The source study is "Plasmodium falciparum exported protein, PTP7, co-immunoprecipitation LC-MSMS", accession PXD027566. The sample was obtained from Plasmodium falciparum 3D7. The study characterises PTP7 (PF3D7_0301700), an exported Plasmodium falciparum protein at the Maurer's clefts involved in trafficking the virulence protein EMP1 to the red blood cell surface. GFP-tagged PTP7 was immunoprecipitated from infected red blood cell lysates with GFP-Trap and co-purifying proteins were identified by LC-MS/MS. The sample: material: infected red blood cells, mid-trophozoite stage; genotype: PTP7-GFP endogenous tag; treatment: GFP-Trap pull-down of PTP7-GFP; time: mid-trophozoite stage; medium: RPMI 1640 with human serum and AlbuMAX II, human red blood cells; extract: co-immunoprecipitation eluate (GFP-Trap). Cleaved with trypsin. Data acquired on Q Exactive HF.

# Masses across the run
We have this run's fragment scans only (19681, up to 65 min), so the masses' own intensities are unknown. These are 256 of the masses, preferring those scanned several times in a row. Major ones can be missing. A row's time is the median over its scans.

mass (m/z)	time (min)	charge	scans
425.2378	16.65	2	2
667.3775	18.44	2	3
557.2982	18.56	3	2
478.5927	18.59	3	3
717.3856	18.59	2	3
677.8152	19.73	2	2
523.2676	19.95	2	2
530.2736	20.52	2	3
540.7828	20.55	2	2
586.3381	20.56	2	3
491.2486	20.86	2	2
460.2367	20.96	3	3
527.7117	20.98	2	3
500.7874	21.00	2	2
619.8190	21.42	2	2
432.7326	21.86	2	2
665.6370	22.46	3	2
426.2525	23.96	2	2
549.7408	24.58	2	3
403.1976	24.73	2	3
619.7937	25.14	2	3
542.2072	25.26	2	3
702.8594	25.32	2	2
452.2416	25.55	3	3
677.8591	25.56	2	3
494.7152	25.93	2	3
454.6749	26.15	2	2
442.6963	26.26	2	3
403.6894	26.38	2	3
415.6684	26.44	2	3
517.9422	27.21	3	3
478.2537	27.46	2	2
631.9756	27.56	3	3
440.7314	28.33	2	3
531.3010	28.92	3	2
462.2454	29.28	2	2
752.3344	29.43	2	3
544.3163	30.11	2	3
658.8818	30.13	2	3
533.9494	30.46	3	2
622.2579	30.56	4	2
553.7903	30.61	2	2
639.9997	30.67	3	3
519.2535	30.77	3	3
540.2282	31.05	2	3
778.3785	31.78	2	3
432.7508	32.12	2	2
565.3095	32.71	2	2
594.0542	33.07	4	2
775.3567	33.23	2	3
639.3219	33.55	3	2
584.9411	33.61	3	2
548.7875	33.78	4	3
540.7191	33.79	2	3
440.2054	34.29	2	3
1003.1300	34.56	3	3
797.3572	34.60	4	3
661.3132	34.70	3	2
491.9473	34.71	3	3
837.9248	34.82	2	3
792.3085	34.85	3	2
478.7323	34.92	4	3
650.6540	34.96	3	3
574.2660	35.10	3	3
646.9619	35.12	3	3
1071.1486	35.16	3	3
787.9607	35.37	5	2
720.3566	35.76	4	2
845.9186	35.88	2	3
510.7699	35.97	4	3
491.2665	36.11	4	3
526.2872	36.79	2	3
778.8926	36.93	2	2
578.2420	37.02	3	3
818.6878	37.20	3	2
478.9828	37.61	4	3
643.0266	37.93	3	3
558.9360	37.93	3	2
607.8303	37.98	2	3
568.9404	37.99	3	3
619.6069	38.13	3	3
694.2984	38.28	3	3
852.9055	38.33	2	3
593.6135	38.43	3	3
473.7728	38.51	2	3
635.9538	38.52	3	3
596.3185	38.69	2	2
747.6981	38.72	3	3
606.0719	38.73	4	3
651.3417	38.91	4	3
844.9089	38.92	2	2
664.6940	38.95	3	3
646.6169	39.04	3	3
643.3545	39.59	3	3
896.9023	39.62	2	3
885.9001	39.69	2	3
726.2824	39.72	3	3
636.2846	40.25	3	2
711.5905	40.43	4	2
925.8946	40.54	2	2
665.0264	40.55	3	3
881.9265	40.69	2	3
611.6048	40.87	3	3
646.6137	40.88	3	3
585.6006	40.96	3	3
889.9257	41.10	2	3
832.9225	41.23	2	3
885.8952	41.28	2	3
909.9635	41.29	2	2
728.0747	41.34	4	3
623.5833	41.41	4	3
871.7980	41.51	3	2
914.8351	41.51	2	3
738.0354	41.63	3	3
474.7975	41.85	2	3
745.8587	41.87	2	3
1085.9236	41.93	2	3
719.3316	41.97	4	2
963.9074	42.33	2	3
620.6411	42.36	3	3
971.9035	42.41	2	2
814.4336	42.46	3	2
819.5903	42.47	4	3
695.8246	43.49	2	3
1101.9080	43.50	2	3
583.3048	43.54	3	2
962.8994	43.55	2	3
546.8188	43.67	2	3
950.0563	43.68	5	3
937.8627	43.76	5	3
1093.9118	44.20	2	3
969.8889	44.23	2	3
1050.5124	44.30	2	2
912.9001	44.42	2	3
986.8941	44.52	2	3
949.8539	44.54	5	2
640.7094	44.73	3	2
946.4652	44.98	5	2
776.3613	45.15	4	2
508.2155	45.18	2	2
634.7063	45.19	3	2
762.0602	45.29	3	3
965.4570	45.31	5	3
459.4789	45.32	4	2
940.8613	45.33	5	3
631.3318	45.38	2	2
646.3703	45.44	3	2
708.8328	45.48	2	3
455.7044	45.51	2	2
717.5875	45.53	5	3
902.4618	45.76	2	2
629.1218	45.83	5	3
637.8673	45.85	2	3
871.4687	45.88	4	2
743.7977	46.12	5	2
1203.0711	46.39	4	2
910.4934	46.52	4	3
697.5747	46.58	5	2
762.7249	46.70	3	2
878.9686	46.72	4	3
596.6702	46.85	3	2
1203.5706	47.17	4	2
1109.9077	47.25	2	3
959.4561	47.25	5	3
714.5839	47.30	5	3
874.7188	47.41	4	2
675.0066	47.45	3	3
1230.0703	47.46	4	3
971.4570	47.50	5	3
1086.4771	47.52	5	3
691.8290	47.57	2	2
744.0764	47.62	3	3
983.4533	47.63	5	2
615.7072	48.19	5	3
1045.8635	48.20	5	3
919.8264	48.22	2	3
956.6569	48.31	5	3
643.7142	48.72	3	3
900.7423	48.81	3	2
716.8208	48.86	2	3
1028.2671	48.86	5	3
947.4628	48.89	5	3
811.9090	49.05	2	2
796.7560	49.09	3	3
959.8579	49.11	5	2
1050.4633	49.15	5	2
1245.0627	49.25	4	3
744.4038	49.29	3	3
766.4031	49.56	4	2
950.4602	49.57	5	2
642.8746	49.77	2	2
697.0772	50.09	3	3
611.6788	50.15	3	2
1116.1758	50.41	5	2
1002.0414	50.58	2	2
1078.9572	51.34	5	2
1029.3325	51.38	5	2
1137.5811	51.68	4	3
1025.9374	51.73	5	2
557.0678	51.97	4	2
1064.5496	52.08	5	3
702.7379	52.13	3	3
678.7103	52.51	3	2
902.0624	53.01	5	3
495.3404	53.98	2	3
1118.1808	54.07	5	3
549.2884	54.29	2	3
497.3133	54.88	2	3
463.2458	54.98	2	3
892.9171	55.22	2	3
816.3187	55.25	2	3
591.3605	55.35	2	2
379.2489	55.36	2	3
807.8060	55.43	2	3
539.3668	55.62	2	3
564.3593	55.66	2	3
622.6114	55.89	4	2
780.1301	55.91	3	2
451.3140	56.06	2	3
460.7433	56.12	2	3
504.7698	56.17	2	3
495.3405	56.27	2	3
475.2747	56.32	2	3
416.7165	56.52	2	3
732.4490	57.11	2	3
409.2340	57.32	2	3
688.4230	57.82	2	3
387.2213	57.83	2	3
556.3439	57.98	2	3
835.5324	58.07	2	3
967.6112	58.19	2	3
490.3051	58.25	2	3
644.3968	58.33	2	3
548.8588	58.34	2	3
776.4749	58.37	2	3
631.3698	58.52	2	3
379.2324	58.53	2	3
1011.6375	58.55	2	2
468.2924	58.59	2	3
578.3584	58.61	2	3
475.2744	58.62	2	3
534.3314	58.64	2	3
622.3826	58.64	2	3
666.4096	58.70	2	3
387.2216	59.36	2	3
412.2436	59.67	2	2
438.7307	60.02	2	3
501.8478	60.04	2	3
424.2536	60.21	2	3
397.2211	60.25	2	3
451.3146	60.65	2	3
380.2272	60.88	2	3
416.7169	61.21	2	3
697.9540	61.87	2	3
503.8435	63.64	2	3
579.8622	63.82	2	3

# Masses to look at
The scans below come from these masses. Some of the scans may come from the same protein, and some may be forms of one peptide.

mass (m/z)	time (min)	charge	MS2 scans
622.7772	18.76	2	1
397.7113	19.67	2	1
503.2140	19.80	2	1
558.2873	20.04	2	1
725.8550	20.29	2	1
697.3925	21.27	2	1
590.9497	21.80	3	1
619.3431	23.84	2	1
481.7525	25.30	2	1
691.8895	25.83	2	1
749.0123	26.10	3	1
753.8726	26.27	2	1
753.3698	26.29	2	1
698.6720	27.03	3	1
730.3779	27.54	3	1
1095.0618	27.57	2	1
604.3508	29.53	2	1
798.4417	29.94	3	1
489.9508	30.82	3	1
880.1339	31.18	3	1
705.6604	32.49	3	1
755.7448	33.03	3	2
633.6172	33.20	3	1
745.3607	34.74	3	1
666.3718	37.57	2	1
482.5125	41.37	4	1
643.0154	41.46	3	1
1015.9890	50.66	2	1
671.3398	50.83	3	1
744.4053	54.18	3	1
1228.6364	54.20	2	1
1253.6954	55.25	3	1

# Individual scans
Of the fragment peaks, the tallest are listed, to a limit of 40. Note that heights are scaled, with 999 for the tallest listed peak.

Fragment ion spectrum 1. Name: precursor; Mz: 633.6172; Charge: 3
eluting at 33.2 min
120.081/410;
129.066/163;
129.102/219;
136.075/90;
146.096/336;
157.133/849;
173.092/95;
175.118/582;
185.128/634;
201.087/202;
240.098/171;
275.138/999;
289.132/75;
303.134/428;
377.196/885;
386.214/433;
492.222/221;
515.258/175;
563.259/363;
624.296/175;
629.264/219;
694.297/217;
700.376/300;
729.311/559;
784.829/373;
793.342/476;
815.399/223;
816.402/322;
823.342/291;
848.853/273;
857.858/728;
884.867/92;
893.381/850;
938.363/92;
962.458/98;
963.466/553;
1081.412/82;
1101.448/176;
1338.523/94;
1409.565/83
Assignment: LAEQAERYDEMADAMR
Estimated confidence: firm, 99%
Also possible: n/a
Protein: 14-3-3 protein I (14-3-3I, C0H4V6)
Assigned peaks: y1 at 175.118 | y3 at 377.196 | y4 at 492.222 | y5 at 563.259 | y6 at 694.297 | y7 at 823.342 | y8 at 938.363 | y10^2+ at 629.264 | y12^2+ at 729.311 | y13^2+ at 793.342 | y14^2+ at 857.858 | y15^2+ at 893.381 | b2 at 185.128 | y2-17 at 289.132 | y13-17^2+ at 784.829 | y14-18^2+ at 848.853 | y15-17^2+ at 884.867 | b6-18 at 624.296 | a2 at 157.133 | internal AE-28 at 173.092 | internal AE at 201.087 | imm(Y) at 136.075

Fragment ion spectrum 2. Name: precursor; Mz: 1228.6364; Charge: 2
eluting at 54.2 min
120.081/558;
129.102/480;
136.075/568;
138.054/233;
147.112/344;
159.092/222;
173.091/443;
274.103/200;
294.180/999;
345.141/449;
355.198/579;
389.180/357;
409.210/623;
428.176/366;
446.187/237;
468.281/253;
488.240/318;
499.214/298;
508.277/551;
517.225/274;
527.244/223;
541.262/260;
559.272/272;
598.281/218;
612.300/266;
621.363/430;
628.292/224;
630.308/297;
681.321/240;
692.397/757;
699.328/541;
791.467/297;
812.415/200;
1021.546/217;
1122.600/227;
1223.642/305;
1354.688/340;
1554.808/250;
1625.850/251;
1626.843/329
Assignment: TAISDAASIASLMTTTEVAIVDFK as its M+1 isotope
Estimated confidence: firm, 99%
Also possible: n/a
Protein: Heat shock protein 60 (PF3D7_1015600, Q8IJN9)
Assigned peaks: y1 at 147.112 | y2 at 294.180 | y3 at 409.210 | y4 at 508.277 | y5 at 621.363 | y6 at 692.397 | y7 at 791.467 | y9 at 1021.546 | y10 at 1122.600 | y11 at 1223.642 | y12 at 1354.688 | y14 at 1554.808 | y15 at 1625.850 | b2 at 173.091 | b5 at 488.240 | b6 at 559.272 | b7 at 630.308 | y1-18 at 129.102 | b4-18 at 355.198 | b6-18 at 541.262 | b7-18 at 612.300 | b8-18 at 699.328 | b9-18 at 812.415 | internal SDA at 274.103 | internal SDAA at 345.141 | imm(F) at 120.081 | y15 M+1 at 1626.843

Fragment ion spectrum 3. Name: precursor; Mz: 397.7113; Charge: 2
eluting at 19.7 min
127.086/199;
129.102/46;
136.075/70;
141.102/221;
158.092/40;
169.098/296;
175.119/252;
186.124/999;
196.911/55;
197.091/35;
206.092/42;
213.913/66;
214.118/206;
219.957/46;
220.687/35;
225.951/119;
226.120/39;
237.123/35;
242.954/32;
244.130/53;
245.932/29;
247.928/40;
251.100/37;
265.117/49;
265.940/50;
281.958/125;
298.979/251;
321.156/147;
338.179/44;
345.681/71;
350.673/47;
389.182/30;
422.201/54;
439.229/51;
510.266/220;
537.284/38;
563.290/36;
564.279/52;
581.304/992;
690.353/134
Assignment: NVAATYR
Estimated confidence: firm, 98%
Also possible: n/a
Protein: 14-3-3 protein I (14-3-3I, C0H4V6)
Assigned peaks: y1 at 175.119 | y2 at 338.179 | y3 at 439.229 | y4 at 510.266 | y5 at 581.304 | b2 at 214.118 | y1-17 at 158.092 | y2-17 at 321.156 | y3-17 at 422.201 | y5-18 at 563.290 | y5-17 at 564.279 | b2-17 at 197.091 | a2 at 186.124 | internal AAT-18 at 226.120 | internal TY-28 at 237.123 | internal AAT at 244.130 | internal TY at 265.117 | imm(Y) at 136.075

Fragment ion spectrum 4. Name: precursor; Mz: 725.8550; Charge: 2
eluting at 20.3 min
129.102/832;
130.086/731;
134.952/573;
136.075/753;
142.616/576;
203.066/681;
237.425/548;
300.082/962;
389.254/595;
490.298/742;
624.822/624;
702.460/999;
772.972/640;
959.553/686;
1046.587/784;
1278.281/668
Assignment: DSDSSEQVLTNKK
Estimated confidence: firm, 99%
Also possible: n/a
Protein: cAMP-dependent protein kinase catalytic subunit (PF3D7_0934800, Q7K6A0)
Assigned peaks: y3 at 389.254 | y4 at 490.298 | y6 at 702.460 | y8 at 959.553 | y9 at 1046.587 | y11^2+ at 624.822 | b2 at 203.066 | y1-18 at 129.102 | y1-17 at 130.086 | b3-18 at 300.082

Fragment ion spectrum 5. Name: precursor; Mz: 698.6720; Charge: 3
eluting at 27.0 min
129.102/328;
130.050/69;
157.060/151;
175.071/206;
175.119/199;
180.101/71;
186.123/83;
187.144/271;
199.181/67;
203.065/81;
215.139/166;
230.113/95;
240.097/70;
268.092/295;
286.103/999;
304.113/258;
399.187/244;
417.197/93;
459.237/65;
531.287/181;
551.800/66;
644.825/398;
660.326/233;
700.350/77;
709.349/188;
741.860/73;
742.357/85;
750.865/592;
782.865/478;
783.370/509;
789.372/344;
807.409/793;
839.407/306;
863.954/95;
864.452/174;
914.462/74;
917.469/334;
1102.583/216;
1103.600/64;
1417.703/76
Assignment: DSTLIM[+15.9949]EGEGKKEEINER
Estimated confidence: firm, 99%
Also possible: n/a
Protein: Heat shock protein 60 (PF3D7_1015600, Q8IJN9)
Assigned peaks: y1 at 175.119 | y4 at 531.287 | y5 at 660.326 | y6 at 789.372 | y7 at 917.469 | y7^2+ at 459.237 | y9 at 1102.583 | y9^2+ at 551.800 | y11^2+ at 644.825 | y12^2+ at 709.349 | y13^2+ at 782.865 | y14^2+ at 839.407 | b2 at 203.065 | b3 at 304.113 | b4 at 417.197 | y13-64^2+ at 750.865 | y14-64^2+ at 807.409 | b3-18 at 286.103 | b4-18 at 399.187 | b7-64 at 742.357 | a2 at 175.071 | internal GK at 186.123 | internal TL-28 at 187.144 | internal TL at 215.139 | y13^2+ M+1 at 783.370

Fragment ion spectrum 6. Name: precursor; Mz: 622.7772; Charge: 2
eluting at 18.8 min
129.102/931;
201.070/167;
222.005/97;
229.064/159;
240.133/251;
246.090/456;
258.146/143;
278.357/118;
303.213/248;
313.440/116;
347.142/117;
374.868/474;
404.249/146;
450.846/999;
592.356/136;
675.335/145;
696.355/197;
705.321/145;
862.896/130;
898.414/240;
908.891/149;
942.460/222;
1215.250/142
Assignment: MNTSDYEKEK
Estimated confidence: good, 90%
Also possible: n/a
Protein: Heat shock protein 60 (PF3D7_1015600, Q8IJN9)
Assigned peaks: y3 at 404.249 | y5 at 696.355 | y7 at 898.414 | b2 at 246.090 | b3 at 347.142 | y1-18 at 129.102 | y2-18 at 258.146 | b2-17 at 229.064

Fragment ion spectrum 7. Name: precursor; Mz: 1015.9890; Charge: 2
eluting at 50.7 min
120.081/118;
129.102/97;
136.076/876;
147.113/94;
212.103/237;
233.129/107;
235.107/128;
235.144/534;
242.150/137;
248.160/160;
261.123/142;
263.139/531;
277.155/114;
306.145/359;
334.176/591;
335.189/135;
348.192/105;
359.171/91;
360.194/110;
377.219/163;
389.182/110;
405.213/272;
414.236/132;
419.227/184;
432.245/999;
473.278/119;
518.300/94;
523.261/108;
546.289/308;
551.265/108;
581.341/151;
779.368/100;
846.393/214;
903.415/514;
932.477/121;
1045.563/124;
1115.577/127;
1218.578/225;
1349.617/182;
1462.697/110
Assignment: YVAAYLMCVLGGNENPSTK as its M+1 isotope
Estimated confidence: firm, 99%
Also possible: n/a
Protein: Large ribosomal subunit protein P2 (MAL3P3.19, O00806)
Assigned peaks: y1 at 147.113 | y2 at 248.160 | y3 at 335.189 | y4 at 432.245 | y5 at 546.289 | y8 at 846.393 | y9 at 903.415 | y11 at 1115.577 | y12 at 1218.578 | y13 at 1349.617 | y14 at 1462.697 | b2 at 263.139 | b3 at 334.176 | b4 at 405.213 | y1-18 at 129.102 | y4-18 at 414.236 | a2 at 235.144 | a4 at 377.219 | internal NP at 212.103 | internal AY at 235.107 | internal VAA at 242.150 | internal YL at 277.155 | internal AAY at 306.145 | internal AYL at 348.192 | internal AAYL at 419.227 | imm(Y) at 136.076

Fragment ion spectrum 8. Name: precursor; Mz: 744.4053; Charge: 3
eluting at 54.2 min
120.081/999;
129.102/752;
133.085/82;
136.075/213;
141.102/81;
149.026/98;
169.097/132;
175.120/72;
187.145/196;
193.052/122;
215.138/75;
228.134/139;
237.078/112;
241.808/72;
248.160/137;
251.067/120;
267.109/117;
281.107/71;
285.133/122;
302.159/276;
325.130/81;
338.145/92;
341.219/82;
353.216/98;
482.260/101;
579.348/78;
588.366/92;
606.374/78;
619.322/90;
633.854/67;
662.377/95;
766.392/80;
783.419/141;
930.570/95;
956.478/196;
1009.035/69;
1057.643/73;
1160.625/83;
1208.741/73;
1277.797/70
Assignment: KVEEELNNICQDILNLLTK as its M+2 isotope
Estimated confidence: fair, 80%
Also possible: n/a
Protein: 14-3-3 protein I (14-3-3I, C0H4V6), if the peptide is right
Assigned peaks: y2 at 248.160 | y5 at 588.366 | y9 at 1057.643 | y10 at 1160.625 | b8 at 956.478 | y1-18 at 129.102

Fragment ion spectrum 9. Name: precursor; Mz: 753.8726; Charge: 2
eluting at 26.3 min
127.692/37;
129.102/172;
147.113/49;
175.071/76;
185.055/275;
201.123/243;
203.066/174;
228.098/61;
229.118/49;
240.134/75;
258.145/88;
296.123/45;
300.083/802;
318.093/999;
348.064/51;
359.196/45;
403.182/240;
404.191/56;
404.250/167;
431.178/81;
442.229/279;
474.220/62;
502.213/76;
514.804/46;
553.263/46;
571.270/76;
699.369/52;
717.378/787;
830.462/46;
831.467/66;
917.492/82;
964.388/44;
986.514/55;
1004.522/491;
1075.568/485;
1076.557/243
Assignment: DSDIASSLPSEKEK as its M+1 isotope
Estimated confidence: firm, 99%
Also possible: n/a
Protein: Enoyl-CoA hydratase, putative (PF3D7_1425200, Q8ILL1)
Assigned peaks: y1 at 147.113 | y3 at 404.250 | y6 at 717.378 | y7 at 830.462 | y8 at 917.492 | y9 at 1004.522 | y10 at 1075.568 | b2 at 203.066 | b3 at 318.093 | b4 at 431.178 | b5 at 502.213 | y1-18 at 129.102 | y2-18 at 258.145 | y6-18 at 699.369 | y9-18 at 986.514 | b2-18 at 185.055 | b3-18 at 300.083 | a2 at 175.071 | a4 at 403.182 | a5 at 474.220 | internal SL at 201.123 | internal DI at 229.118 | internal PSEK at 442.229 | internal PSEKE at 571.270 | y7 M+1 at 831.467

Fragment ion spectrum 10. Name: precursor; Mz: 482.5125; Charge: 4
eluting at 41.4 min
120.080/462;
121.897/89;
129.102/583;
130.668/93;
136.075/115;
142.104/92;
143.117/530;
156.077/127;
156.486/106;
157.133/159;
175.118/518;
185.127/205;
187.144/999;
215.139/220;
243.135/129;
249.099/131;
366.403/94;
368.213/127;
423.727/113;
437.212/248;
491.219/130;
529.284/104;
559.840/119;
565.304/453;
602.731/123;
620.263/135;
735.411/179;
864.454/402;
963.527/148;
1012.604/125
Assignment: TLQHELEIVEGIKFDR
Estimated confidence: good, 90%
Also possible: n/a
Protein: Heat shock protein 60 (PF3D7_1015600, Q8IJN9)
Assigned peaks: y1 at 175.118 | y3 at 437.212 | y4 at 565.304 | y6 at 735.411 | y6^2+ at 368.213 | y7 at 864.454 | y8 at 963.527 | b2 at 215.139 | y7-18^2+ at 423.727 | a2 at 187.144 | internal EL at 243.135 | imm(F) at 120.080

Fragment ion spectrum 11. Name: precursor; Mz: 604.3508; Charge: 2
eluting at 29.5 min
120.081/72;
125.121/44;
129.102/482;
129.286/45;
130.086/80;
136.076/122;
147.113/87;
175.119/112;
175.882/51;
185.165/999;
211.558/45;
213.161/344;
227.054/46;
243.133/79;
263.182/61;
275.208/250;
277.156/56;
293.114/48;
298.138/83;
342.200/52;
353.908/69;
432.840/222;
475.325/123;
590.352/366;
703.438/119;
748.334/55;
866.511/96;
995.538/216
Assignment: VLEYLN[+0.9840]SIKK
Estimated confidence: firm, 99%
Also possible: n/a
Protein: Heat shock protein 60 (PF3D7_1015600, Q8IJN9)
Assigned peaks: y1 at 147.113 | y2 at 275.208 | y4 at 475.325 | y5 at 590.352 | y6 at 703.438 | y7 at 866.511 | y8 at 995.538 | b2 at 213.161 | b3 at 342.200 | y1-18 at 129.102 | y1-17 at 130.086 | a2 at 185.165 | internal LE at 243.133 | internal YL at 277.156 | internal EY at 293.114 | imm(Y) at 136.076

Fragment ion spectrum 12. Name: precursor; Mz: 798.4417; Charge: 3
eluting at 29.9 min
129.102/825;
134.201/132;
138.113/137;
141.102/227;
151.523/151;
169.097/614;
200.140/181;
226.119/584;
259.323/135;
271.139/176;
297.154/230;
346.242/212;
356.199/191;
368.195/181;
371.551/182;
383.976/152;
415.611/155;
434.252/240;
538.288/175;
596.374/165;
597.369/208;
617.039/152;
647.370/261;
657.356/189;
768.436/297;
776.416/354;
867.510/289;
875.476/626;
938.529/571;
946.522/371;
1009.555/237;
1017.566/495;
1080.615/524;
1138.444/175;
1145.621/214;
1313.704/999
Assignment: KLQNIGGGVAAAPAGAAAVETAEAKK
Estimated confidence: good, 90%
Also possible: n/a
Protein: Large ribosomal subunit protein P2 (MAL3P3.19, O00806)
Assigned peaks: y3 at 346.242 | y6 at 647.370 | y7 at 776.416 | y8 at 875.476 | y9 at 946.522 | y10 at 1017.566 | y12 at 1145.621 | y14 at 1313.704 | y14^2+ at 657.356 | b5 at 597.369 | b8 at 768.436 | b9 at 867.510 | b9^2+ at 434.252 | b10 at 938.529 | b12 at 1080.615 | y1-18 at 129.102 | internal AP-28 at 141.102 | internal AP at 169.097 | internal AK at 200.140 | internal PAG at 226.119 | internal GGGV at 271.139 | internal APAG at 297.154 | internal PAGAA at 368.195

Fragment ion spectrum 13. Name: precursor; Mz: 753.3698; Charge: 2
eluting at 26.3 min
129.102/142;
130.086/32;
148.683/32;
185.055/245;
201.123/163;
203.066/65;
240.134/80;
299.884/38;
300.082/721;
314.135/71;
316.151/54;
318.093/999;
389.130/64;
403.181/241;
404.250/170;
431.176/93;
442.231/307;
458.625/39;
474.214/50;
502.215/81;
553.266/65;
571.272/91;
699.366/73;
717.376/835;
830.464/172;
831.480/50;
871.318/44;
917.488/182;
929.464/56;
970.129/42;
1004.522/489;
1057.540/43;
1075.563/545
Assignment: DSDIASSLPSEKEK
Estimated confidence: firm, 99%
Also possible: n/a
Protein: Enoyl-CoA hydratase, putative (PF3D7_1425200, Q8ILL1)
Assigned peaks: y3 at 404.250 | y6 at 717.376 | y7 at 830.464 | y8 at 917.488 | y9 at 1004.522 | y10 at 1075.563 | b2 at 203.066 | b3 at 318.093 | b4 at 431.176 | b5 at 502.215 | y1-18 at 129.102 | y1-17 at 130.086 | y6-18 at 699.366 | b2-18 at 185.055 | b3-18 at 300.082 | a4 at 403.181 | internal SL at 201.123 | internal PSE at 314.135 | internal SDI at 316.151 | internal PSEK at 442.231 | internal PSEKE at 571.272

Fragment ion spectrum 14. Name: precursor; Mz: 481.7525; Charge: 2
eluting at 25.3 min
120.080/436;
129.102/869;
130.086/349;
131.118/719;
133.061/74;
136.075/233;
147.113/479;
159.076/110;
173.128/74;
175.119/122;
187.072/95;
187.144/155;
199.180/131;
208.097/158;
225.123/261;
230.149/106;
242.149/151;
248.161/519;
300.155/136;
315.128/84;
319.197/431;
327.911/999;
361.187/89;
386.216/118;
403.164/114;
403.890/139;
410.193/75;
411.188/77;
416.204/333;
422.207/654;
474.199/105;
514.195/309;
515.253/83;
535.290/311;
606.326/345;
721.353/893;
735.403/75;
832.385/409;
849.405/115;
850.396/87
Assignment: IQDALCATK
Estimated confidence: firm, 99%
Also possible: n/a
Protein: Heat shock protein 60 (PF3D7_1015600, Q8IJN9)
Assigned peaks: y1 at 147.113 | y2 at 248.161 | y3 at 319.197 | y4 at 422.207 | y5 at 535.290 | y6 at 606.326 | y7 at 721.353 | y8 at 849.405 | b2 at 242.149 | y1-18 at 129.102 | y1-17 at 130.086 | y2-18 at 230.149 | y8-17 at 832.385 | y8-18^2+ at 416.204 | b2-17 at 225.123 | b4-17 at 411.188 | internal DA-28 at 159.076 | internal DA at 187.072 | internal DAL at 300.155 | internal QDA at 315.128 | internal DALC at 403.164

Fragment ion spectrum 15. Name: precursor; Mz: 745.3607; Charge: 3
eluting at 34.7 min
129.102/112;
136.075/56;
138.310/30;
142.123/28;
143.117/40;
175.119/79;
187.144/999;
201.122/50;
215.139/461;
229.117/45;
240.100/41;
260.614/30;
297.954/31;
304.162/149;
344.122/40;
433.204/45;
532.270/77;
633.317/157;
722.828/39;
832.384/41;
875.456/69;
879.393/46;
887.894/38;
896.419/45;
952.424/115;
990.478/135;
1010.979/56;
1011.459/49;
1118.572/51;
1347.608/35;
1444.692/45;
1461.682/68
Assignment: TLVEQCVNNDKDELTVEER
Estimated confidence: firm, 99%
Also possible: n/a
Protein: 14-3-3 protein I (14-3-3I, C0H4V6)
Assigned peaks: y1 at 175.119 | y2 at 304.162 | y3 at 433.204 | y4 at 532.270 | y5 at 633.317 | y7 at 875.456 | y8 at 990.478 | y9 at 1118.572 | y12 at 1461.682 | y14^2+ at 832.384 | y15^2+ at 896.419 | b2 at 215.139 | y12-17^2+ at 722.828 | y15-17^2+ at 887.894 | y16-17^2+ at 952.424 | a2 at 187.144 | internal TV at 201.122 | internal VE at 229.117 | internal NND at 344.122

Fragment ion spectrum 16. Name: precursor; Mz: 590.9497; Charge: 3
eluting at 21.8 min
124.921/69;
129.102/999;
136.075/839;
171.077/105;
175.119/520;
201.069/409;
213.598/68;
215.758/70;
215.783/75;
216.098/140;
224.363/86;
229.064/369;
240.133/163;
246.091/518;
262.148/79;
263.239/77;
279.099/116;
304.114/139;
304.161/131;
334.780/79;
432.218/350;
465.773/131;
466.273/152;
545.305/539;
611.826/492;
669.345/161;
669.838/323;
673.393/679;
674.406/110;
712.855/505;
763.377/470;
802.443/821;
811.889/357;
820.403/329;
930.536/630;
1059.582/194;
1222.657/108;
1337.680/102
Relative to scan 6, the neutral mass is about 526.29 Da heavier. The peaks in common include scan 6's b2. Moved by the same mass: scan 6's y3 to 930.536 (y7 here), y5 to 1222.657 (y9 here).
Assignment: MNTSDYEKEKLQER
Estimated confidence: firm, 99%
Also possible: n/a
Protein: Heat shock protein 60 (PF3D7_1015600, Q8IJN9)
Assigned peaks: y1 at 175.119 | y2 at 304.161 | y3 at 432.218 | y4 at 545.305 | y5 at 673.393 | y6 at 802.443 | y7 at 930.536 | y7^2+ at 465.773 | y8 at 1059.582 | y9 at 1222.657 | y9^2+ at 611.826 | y10 at 1337.680 | y10^2+ at 669.345 | y11^2+ at 712.855 | y12^2+ at 763.377 | y13^2+ at 820.403 | b2 at 246.091 | y13-17^2+ at 811.889 | b2-17 at 229.064 | internal NT at 216.098 | internal DY at 279.099 | internal TSD at 304.114 | imm(Y) at 136.075 | y7^2+ M+1 at 466.273

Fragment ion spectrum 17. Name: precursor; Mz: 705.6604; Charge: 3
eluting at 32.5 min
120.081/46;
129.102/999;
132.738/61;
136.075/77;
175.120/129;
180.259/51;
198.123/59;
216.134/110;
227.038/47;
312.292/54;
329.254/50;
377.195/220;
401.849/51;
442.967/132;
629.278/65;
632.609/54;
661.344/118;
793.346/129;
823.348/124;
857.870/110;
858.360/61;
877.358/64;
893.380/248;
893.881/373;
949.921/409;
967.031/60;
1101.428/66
Assignment: SKLAEQAERYDEMADAMR as its M+1 isotope
Estimated confidence: firm, 99%
Also possible: n/a
Protein: 14-3-3 protein I (14-3-3I, C0H4V6)
Assigned peaks: y1 at 175.120 | y3 at 377.195 | y7 at 823.348 | y9 at 1101.428 | y10^2+ at 629.278 | y13^2+ at 793.346 | y14^2+ at 857.870 | y15^2+ at 893.380 | y16^2+ at 949.921 | b2 at 216.134 | b2-18 at 198.123 | imm(Y) at 136.075 | y15^2+ M+1 at 893.881

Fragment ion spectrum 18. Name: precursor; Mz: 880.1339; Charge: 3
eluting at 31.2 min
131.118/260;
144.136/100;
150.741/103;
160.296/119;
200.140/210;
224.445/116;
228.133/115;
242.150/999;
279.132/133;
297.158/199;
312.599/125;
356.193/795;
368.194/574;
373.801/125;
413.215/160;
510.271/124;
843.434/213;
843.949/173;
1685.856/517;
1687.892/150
Assignment: LQNIGGGVAAAPAGAAAVETAEAKKEDK as its M+1 isotope
Estimated confidence: tentative, 60%
Also possible: n/a
Protein: Large ribosomal subunit protein P2 (MAL3P3.19, O00806), if the peptide is right
Assigned peaks: y9^2+ at 510.271 | y17 at 1685.856 | y17^2+ at 843.434 | b2 at 242.150 | b3 at 356.193 | internal AK at 200.140 | internal NI at 228.133 | internal PAGAA at 368.194 | internal QNIG at 413.215

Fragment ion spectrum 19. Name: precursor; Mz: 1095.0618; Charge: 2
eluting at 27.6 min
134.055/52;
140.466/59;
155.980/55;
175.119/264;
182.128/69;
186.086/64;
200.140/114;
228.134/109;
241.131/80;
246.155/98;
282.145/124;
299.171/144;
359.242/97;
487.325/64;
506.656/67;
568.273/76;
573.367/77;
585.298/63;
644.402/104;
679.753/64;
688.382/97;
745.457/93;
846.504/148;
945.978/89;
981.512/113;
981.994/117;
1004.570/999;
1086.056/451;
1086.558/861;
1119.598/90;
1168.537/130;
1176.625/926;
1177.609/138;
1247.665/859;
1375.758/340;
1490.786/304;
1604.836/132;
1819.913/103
Assignment: QVAANTNDKAGDGTTTATILAR
Estimated confidence: firm, 99%
Also possible: n/a
Protein: Heat shock protein 60 (PF3D7_1015600, Q8IJN9)
Assigned peaks: y1 at 175.119 | y2 at 246.155 | y3 at 359.242 | y5 at 573.367 | y6 at 644.402 | y7 at 745.457 | y8 at 846.504 | y10 at 1004.570 | y11 at 1119.598 | y12 at 1176.625 | y13 at 1247.665 | y14 at 1375.758 | y14^2+ at 688.382 | y15 at 1490.786 | y16 at 1604.836 | y18 at 1819.913 | y19^2+ at 945.978 | y20^2+ at 981.512 | b2 at 228.134 | b3 at 299.171 | b6 at 585.298 | b3-17 at 282.145 | b6-17 at 568.273 | b12-17 at 1168.537 | a2 at 200.140 | precursor-18^2+ at 1086.056 | precursor-17^2+ at 1086.558 | internal AN at 186.086

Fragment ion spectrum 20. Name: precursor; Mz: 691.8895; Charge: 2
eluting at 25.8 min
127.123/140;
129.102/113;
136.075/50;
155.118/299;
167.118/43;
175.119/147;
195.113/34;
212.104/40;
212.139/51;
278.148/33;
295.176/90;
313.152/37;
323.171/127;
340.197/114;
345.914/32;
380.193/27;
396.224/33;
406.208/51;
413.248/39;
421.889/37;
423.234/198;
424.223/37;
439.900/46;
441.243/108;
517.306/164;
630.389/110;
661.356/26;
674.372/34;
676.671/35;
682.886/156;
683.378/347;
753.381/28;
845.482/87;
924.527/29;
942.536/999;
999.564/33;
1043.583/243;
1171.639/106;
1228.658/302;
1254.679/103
Assignment: [+26.0157]-KGQTPSQIGATLR
Estimated confidence: good, 90%
Also possible: n/a
Protein: 40S ribosomal protein S15 (PF3D7_1358800, Q8IDB0)
Assigned peaks: y1 at 175.119 | y5 at 517.306 | y6 at 630.389 | y8 at 845.482 | y9 at 942.536 | y10 at 1043.583 | y11 at 1171.639 | y12 at 1228.658 | b1 at 155.118 | b2 at 212.139 | b3 at 340.197 | b4 at 441.243 | b7 at 753.381 | y9-18 at 924.527 | b2-17 at 195.113 | b3-17 at 323.171 | b4-18 at 423.234 | a1 at 127.123 | a4 at 413.248 | precursor-18^2+ at 682.886 | precursor-17^2+ at 683.378 | internal PSQ at 313.152

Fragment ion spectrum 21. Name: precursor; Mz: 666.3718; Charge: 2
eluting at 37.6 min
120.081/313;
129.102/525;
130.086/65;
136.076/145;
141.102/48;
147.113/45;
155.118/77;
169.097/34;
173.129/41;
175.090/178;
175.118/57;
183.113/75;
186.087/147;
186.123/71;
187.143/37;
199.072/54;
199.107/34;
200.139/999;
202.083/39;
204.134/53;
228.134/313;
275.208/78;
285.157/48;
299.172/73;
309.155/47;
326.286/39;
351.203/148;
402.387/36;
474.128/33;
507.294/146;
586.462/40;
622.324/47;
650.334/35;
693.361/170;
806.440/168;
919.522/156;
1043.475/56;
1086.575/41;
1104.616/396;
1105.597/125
Assignment: NIGQLIADTMKK
Estimated confidence: firm, 99%
Also possible: n/a
Protein: Heat shock protein 60 (PF3D7_1015600, Q8IJN9)
Assigned peaks: y1 at 147.113 | y2 at 275.208 | y4 at 507.294 | y5 at 622.324 | y6 at 693.361 | y7 at 806.440 | y8 at 919.522 | y10 at 1104.616 | b2 at 228.134 | b3 at 285.157 | y1-18 at 129.102 | y1-17 at 130.086 | a2 at 200.139 | internal GQ at 186.087 | internal IGQ at 299.172

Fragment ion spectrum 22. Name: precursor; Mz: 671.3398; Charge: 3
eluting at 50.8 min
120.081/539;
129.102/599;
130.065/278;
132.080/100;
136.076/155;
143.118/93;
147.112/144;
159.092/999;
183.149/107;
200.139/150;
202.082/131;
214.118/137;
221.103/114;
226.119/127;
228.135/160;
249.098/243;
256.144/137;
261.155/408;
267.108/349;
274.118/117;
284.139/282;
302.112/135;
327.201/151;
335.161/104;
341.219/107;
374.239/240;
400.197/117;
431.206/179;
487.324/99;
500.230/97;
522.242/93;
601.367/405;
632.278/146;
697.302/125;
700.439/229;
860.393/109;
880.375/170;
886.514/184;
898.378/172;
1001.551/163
Assignment: EHPWFSNIDWVNLLNK
Estimated confidence: firm, 99%
Also possible: n/a
Protein: cAMP-dependent protein kinase catalytic subunit (PF3D7_0934800, Q7K6A0)
Assigned peaks: y1 at 147.112 | y2 at 261.155 | y3 at 374.239 | y4 at 487.324 | y5 at 601.367 | y6 at 700.439 | y7 at 886.514 | b2 at 267.108 | b5 at 697.302 | b7 at 898.378 | y1-18 at 129.102 | b2-18 at 249.098 | b7-18 at 880.375 | internal NI-28 at 200.139 | internal SN at 202.082 | internal VN at 214.118 | internal NI at 228.135 | internal PW-28 at 256.144 | internal DW-28 at 274.118 | internal PW at 284.139 | internal DW at 302.112 | internal VNL at 327.201 | internal NLL at 341.219 | internal WVN at 400.197 | internal PWF at 431.206 | internal PWFSN at 632.278 | imm(F) at 120.081 | imm(W) at 159.092

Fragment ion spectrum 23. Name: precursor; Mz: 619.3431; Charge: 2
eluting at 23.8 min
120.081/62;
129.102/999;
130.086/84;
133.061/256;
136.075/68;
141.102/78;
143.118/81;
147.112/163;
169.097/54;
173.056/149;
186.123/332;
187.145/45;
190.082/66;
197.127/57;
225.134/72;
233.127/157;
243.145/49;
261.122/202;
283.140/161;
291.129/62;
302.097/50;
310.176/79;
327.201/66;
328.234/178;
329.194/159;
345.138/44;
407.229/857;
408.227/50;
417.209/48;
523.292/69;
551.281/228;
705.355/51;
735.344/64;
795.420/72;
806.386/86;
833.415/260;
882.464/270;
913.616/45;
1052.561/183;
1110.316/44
Assignment: GKGISSSTLPYK
Estimated confidence: firm, 99%
Also possible: n/a
Protein: 40S ribosomal protein S15 (PF3D7_1358800, Q8IDB0)
Assigned peaks: y1 at 147.112 | y2 at 310.176 | y3 at 407.229 | y7 at 795.420 | y8 at 882.464 | y10 at 1052.561 | b2 at 186.123 | b3 at 243.145 | y1-18 at 129.102 | y1-17 at 130.086 | b2-17 at 169.097 | b3-18 at 225.134 | imm(Y) at 136.075

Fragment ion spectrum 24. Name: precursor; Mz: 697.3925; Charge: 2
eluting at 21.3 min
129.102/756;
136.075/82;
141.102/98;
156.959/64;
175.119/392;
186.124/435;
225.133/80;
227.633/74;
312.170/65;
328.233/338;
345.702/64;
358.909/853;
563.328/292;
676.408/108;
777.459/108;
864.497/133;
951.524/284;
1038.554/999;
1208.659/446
Compared with scan 23, the neutral mass is about 156.10 Da heavier. Shared peaks include scan 23's b2. Shifted by that mass: scan 23's y3 to 563.328 (y4 here), y7 to 951.524 (y8 here), y8 to 1038.554 (y9 here), y10 to 1208.659 (y11 here).
Assignment: GKGISSSTLPYKR
Estimated confidence: firm, 99%
Also possible: n/a
Protein: 40S ribosomal protein S15 (PF3D7_1358800, Q8IDB0)
Assigned peaks: y1 at 175.119 | y4 at 563.328 | y5 at 676.408 | y6 at 777.459 | y7 at 864.497 | y8 at 951.524 | y9 at 1038.554 | y11 at 1208.659 | b2 at 186.124 | b3-18 at 225.133 | imm(Y) at 136.075

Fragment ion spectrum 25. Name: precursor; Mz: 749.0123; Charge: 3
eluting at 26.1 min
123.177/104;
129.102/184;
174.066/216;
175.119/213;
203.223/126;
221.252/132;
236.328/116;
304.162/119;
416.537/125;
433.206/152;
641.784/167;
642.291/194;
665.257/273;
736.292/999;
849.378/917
Assignment: SVHKENASEGENILACEEER as its M+1 isotope
Estimated confidence: good, 90%
Also possible: n/a
Protein: Enoyl-CoA hydratase, putative (PF3D7_1425200, Q8ILL1)
Assigned peaks: y1 at 175.119 | y2 at 304.162 | y3 at 433.206 | y5 at 665.257 | y6 at 736.292 | y7 at 849.378 | b12^2+ at 641.784 | b12^2+ M+1 at 642.291

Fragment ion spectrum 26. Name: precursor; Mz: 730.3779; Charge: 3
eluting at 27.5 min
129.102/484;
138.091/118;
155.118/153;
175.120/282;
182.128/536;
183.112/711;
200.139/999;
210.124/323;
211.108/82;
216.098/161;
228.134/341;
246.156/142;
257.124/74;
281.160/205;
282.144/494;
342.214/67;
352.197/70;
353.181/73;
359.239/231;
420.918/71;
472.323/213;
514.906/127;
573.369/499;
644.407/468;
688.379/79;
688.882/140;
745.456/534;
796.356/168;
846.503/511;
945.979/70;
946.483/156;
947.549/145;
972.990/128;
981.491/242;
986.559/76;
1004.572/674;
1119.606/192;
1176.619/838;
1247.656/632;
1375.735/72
The same neutral mass as scan 19, in a different charge state and at about the same time. The peaks in common include scan 19's y8, y10, y11, y12, y13, y14^2+, y19^2+ and y20^2+.
Assignment: QVAANTNDKAGDGTTTATILAR
Estimated confidence: firm, 99%
Also possible: n/a
Protein: Heat shock protein 60 (PF3D7_1015600, Q8IJN9)
Assigned peaks: y1 at 175.120 | y2 at 246.156 | y3 at 359.239 | y4 at 472.323 | y5 at 573.369 | y6 at 644.407 | y7 at 745.456 | y8 at 846.503 | y9 at 947.549 | y10 at 1004.572 | y11 at 1119.606 | y12 at 1176.619 | y13 at 1247.656 | y14^2+ at 688.379 | y19^2+ at 945.979 | y20^2+ at 981.491 | b2 at 228.134 | y3-17 at 342.214 | y10-18 at 986.559 | y20-17^2+ at 972.990 | b2-18 at 210.124 | b2-17 at 211.108 | b3-18 at 281.160 | b3-17 at 282.144 | b4-18 at 352.197 | b4-17 at 353.181 | b8-18 at 796.356 | a2 at 200.139 | internal NT at 216.098 | internal AAN at 257.124 | y19^2+ M+1 at 946.483

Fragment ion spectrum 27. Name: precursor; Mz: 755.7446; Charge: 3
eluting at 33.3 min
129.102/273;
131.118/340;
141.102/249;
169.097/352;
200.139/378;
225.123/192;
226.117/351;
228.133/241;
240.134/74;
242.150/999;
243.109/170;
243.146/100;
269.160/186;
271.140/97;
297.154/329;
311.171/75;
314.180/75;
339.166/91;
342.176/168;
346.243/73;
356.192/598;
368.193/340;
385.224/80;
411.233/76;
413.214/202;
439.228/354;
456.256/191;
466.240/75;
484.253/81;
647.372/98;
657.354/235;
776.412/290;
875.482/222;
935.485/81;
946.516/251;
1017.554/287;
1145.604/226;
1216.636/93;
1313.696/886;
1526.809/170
Relative to scan 12, this peptide measures about 128.09 Da lighter. Recurring here: that scan's y6, y7, y8, y9, y10, y12, y14 and y14^2+.
Assignment: LQNIGGGVAAAPAGAAAVETAEAKK
Estimated confidence: firm, 99%
Also possible: n/a
Protein: Large ribosomal subunit protein P2 (MAL3P3.19, O00806)
Assigned peaks: y3 at 346.243 | y6 at 647.372 | y7 at 776.412 | y8 at 875.482 | y9 at 946.516 | y10 at 1017.554 | y12 at 1145.604 | y13 at 1216.636 | y14 at 1313.696 | y14^2+ at 657.354 | y17 at 1526.809 | b2 at 242.150 | b3 at 356.192 | y1-18 at 129.102 | b2-17 at 225.123 | b3-17 at 339.166 | b11-17 at 935.485 | internal AP-28 at 141.102 | internal AP at 169.097 | internal AK at 200.139 | internal PAG at 226.117 | internal NI at 228.133 | internal AAP at 240.134 | internal QN at 243.109 | internal GGGV at 271.140 | internal APAG at 297.154 | internal AAAP at 311.171 | internal NIGG at 342.176 | internal PAGAA at 368.193 | internal QNIG at 413.214 | internal PAGAAA at 439.228

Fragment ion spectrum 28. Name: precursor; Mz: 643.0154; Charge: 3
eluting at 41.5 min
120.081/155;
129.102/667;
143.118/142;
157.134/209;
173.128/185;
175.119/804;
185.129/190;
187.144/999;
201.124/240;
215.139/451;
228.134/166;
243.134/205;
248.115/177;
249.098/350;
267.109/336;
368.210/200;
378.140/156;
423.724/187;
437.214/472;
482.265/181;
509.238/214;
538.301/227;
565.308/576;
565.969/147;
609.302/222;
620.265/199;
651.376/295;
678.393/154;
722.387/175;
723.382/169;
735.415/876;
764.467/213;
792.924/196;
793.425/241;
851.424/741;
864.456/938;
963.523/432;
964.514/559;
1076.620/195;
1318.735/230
The same neutral mass as scan 10, at another charge and at about the same time. The peaks in common include scan 10's b2, y1, y3, y4, y6, y6^2+, y7 and y8.
Assignment: TLQHELEIVEGIKFDR
Estimated confidence: firm, 99%
Also possible: n/a
Protein: Heat shock protein 60 (PF3D7_1015600, Q8IJN9)
Assigned peaks: y1 at 175.119 | y3 at 437.214 | y4 at 565.308 | y5 at 678.393 | y6 at 735.415 | y6^2+ at 368.210 | y7 at 864.456 | y8 at 963.523 | y8^2+ at 482.265 | y9 at 1076.620 | y11 at 1318.735 | y13^2+ at 792.924 | b2 at 215.139 | b5 at 609.302 | b6 at 722.387 | b7 at 851.424 | b8 at 964.514 | y7-18^2+ at 423.724 | a2 at 187.144 | internal EL at 243.134 | internal HE-18 at 249.098 | internal HE at 267.109 | internal HELE at 509.238 | imm(F) at 120.081 | y13^2+ M+1 at 793.425

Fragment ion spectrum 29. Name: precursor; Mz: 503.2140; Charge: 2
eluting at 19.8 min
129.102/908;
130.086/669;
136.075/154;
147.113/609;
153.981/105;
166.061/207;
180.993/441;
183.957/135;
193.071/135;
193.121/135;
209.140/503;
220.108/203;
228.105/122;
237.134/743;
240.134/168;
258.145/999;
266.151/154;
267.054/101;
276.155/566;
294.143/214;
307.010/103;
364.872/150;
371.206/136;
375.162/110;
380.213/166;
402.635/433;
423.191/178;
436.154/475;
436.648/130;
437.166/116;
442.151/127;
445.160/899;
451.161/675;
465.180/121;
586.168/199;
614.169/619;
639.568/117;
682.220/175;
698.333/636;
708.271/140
Assignment: no peptide assigned

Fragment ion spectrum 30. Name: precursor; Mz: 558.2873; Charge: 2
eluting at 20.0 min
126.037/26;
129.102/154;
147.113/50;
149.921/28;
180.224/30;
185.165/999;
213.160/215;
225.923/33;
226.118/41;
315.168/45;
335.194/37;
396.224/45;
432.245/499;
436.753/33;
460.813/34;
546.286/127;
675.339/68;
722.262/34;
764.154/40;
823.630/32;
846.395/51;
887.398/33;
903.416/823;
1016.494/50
Assignment: VLGGNENPSTK
Estimated confidence: firm, 99%
Also possible: n/a
Protein: Large ribosomal subunit protein P2 (MAL3P3.19, O00806)
Assigned peaks: y1 at 147.113 | y3 at 335.194 | y4 at 432.245 | y5 at 546.286 | y8 at 846.395 | y9 at 903.416 | y10 at 1016.494 | b2 at 213.160 | y1-18 at 129.102 | a2 at 185.165

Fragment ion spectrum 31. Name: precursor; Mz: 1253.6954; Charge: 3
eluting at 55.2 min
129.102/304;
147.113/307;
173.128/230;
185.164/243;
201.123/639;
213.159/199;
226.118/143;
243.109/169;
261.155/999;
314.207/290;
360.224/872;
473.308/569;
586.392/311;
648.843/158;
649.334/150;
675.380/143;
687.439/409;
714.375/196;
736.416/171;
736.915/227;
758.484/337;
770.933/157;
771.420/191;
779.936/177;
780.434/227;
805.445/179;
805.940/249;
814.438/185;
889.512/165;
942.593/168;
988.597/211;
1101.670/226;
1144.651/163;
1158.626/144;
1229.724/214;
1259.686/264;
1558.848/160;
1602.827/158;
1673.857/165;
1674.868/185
Assignment: SLLPVLEHVLQNQSSLLVIAEDVDSDALATLIVNK as its M+2 isotope
Estimated confidence: firm, 99%
Also possible: n/a
Protein: Heat shock protein 60 (PF3D7_1015600, Q8IJN9)
Assigned peaks: y1 at 147.113 | y2 at 261.155 | y3 at 360.224 | y4 at 473.308 | y5 at 586.392 | y6 at 687.439 | y9 at 942.593 | y11 at 1144.651 | y12 at 1259.686 | y15 at 1602.827 | y16 at 1673.857 | b2 at 201.123 | b3 at 314.207 | b8 at 889.512 | b10 at 1101.670 | b11 at 1229.724 | b13^2+ at 736.416 | b14 at 1558.848 | b14^2+ at 779.936 | y1-18 at 129.102 | b14-18^2+ at 770.933 | b14-17^2+ at 771.420 | b15-18^2+ at 814.438 | a2 at 173.128 | internal VL-28 at 185.164 | internal VL at 213.159 | internal QN at 243.109 | internal PVLEHV at 675.380 | b13^2+ M+1 at 736.915 | b14^2+ M+1 at 780.434 | y16 M+1 at 1674.868

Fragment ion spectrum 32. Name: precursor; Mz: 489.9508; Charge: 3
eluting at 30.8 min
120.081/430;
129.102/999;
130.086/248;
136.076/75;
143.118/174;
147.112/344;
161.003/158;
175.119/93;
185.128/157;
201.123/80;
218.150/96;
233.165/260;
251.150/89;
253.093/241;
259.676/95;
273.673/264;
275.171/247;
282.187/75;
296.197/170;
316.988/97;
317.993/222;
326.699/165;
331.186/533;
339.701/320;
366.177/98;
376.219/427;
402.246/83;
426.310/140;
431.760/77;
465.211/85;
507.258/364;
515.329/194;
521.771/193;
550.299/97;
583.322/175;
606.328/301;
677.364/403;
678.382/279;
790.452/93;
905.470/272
Assignment: KALIHDIAVMTGAK
Estimated confidence: firm, 99%
Also possible: n/a
Protein: Heat shock protein 60 (PF3D7_1015600, Q8IJN9)
Assigned peaks: y1 at 147.112 | y2 at 218.150 | y3 at 275.171 | y4 at 376.219 | y5 at 507.258 | y6 at 606.328 | y7 at 677.364 | y8 at 790.452 | y9 at 905.470 | y10^2+ at 521.771 | b4 at 426.310 | b5^2+ at 282.187 | b6^2+ at 339.701 | b8^2+ at 431.760 | y1-18 at 129.102 | y1-17 at 130.086 | y2-17 at 201.123 | b3-17 at 296.197 | b5-17^2+ at 273.673 | b6-17^2+ at 331.186 | internal AL at 185.128 | internal IH at 251.150 | internal HD at 253.093 | internal IHD at 366.177

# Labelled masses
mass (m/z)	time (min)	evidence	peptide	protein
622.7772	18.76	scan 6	MNTSDYEKEK	Heat shock protein 60 (Q8IJN9)
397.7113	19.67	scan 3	NVAATYR	14-3-3I
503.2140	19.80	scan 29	no label	-
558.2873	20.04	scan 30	VLGGNENPSTK	MAL3P3.19
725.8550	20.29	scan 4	DSDSSEQVLTNKK	cAMP-dependent protein kinase catalytic subunit (Q7K6A0)
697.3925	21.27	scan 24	GKGISSSTLPYKR	40S ribosomal protein S15 (Q8IDB0)
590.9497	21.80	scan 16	MNTSDYEKEKLQER	Heat shock protein 60 (Q8IJN9)
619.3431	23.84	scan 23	GKGISSSTLPYK	40S ribosomal protein S15 (Q8IDB0)
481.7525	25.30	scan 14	IQDALCATK	Heat shock protein 60 (Q8IJN9)
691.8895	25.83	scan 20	[+26.0157]-KGQTPSQIGATLR	40S ribosomal protein S15 (Q8IDB0)
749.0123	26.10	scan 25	SVHKENASEGENILACEEER as its M+1 isotope	Enoyl-CoA hydratase, putative (Q8ILL1)
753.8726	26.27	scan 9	DSDIASSLPSEKEK as its M+1 isotope	Enoyl-CoA hydratase, putative (Q8ILL1)
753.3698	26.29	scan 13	DSDIASSLPSEKEK	Enoyl-CoA hydratase, putative (Q8ILL1)
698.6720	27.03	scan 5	DSTLIM[+15.9949]EGEGKKEEINER	Heat shock protein 60 (Q8IJN9)
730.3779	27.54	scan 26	QVAANTNDKAGDGTTTATILAR	Heat shock protein 60 (Q8IJN9)
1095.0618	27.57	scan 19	QVAANTNDKAGDGTTTATILAR	Heat shock protein 60 (Q8IJN9)
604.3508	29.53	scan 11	VLEYLN[+0.9840]SIKK	Heat shock protein 60 (Q8IJN9)
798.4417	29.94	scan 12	KLQNIGGGVAAAPAGAAAVETAEAKK	MAL3P3.19
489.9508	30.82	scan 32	KALIHDIAVMTGAK	Heat shock protein 60 (Q8IJN9)
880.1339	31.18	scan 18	LQNIGGGVAAAPAGAAAVETAEAKKEDK as its M+1 isotope (uncertain)	MAL3P3.19, if the peptide is right
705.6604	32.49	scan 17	SKLAEQAERYDEMADAMR as its M+1 isotope	14-3-3I
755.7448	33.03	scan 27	LQNIGGGVAAAPAGAAAVETAEAKK	MAL3P3.19
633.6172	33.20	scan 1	LAEQAERYDEMADAMR	14-3-3I
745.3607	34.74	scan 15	TLVEQCVNNDKDELTVEER	14-3-3I
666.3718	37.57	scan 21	NIGQLIADTMKK	Heat shock protein 60 (Q8IJN9)
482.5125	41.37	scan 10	TLQHELEIVEGIKFDR	Heat shock protein 60 (Q8IJN9)
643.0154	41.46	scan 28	TLQHELEIVEGIKFDR	Heat shock protein 60 (Q8IJN9)
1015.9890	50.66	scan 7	YVAAYLMCVLGGNENPSTK as its M+1 isotope	MAL3P3.19
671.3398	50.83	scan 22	EHPWFSNIDWVNLLNK	cAMP-dependent protein kinase catalytic subunit (Q7K6A0)
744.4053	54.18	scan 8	KVEEELNNICQDILNLLTK as its M+2 isotope (uncertain)	14-3-3I, if the peptide is right
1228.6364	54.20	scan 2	TAISDAASIASLMTTTEVAIVDFK as its M+1 isotope	Heat shock protein 60 (Q8IJN9)
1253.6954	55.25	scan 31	SLLPVLEHVLQNQSSLLVIAEDVDSDALATLIVNK as its M+2 isotope	Heat shock protein 60 (Q8IJN9)

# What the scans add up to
- Scans 1, 3, 15 and 17: 4 peptides of 14-3-3 protein I (14-3-3I, C0H4V6). These scans cover residues 18-54 and 92-98 of its 262 residues. Scan 8 may belong here too.
- Scans 2, 5, 6, 10, 11, 14, 16, 19, 21, 26, 28, 31 and 32: 11 peptides of Heat shock protein 60 (PF3D7_1015600, Q8IJN9). These scans cover residues 105-126, 156-165, 186-197, 211-226, 261-295, 315-328, 358-375, 385-398, 426-434 and 533-556 of its 580 residues.
- Scans 4 and 22: 2 peptides of cAMP-dependent protein kinase catalytic subunit (PF3D7_0934800, Q7K6A0). These scans cover residues 14-26 and 285-300 of its 342 residues.
- Scans 7, 12, 27 and 30: 4 peptides of Large ribosomal subunit protein P2 (MAL3P3.19, O00806). These scans cover residues 5-23 and 63-88 of its 112 residues. Scan 18 may belong here too.
- Scans 9, 13 and 25: 2 peptides of Enoyl-CoA hydratase, putative (PF3D7_1425200, Q8ILL1). These scans cover residues 24-37 and 44-63 of its 406 residues.
- Scans 20, 23 and 24: 3 peptides of 40S ribosomal protein S15 (PF3D7_1358800, Q8IDB0). These scans cover residues 8-20 and 43-55 of its 151 residues.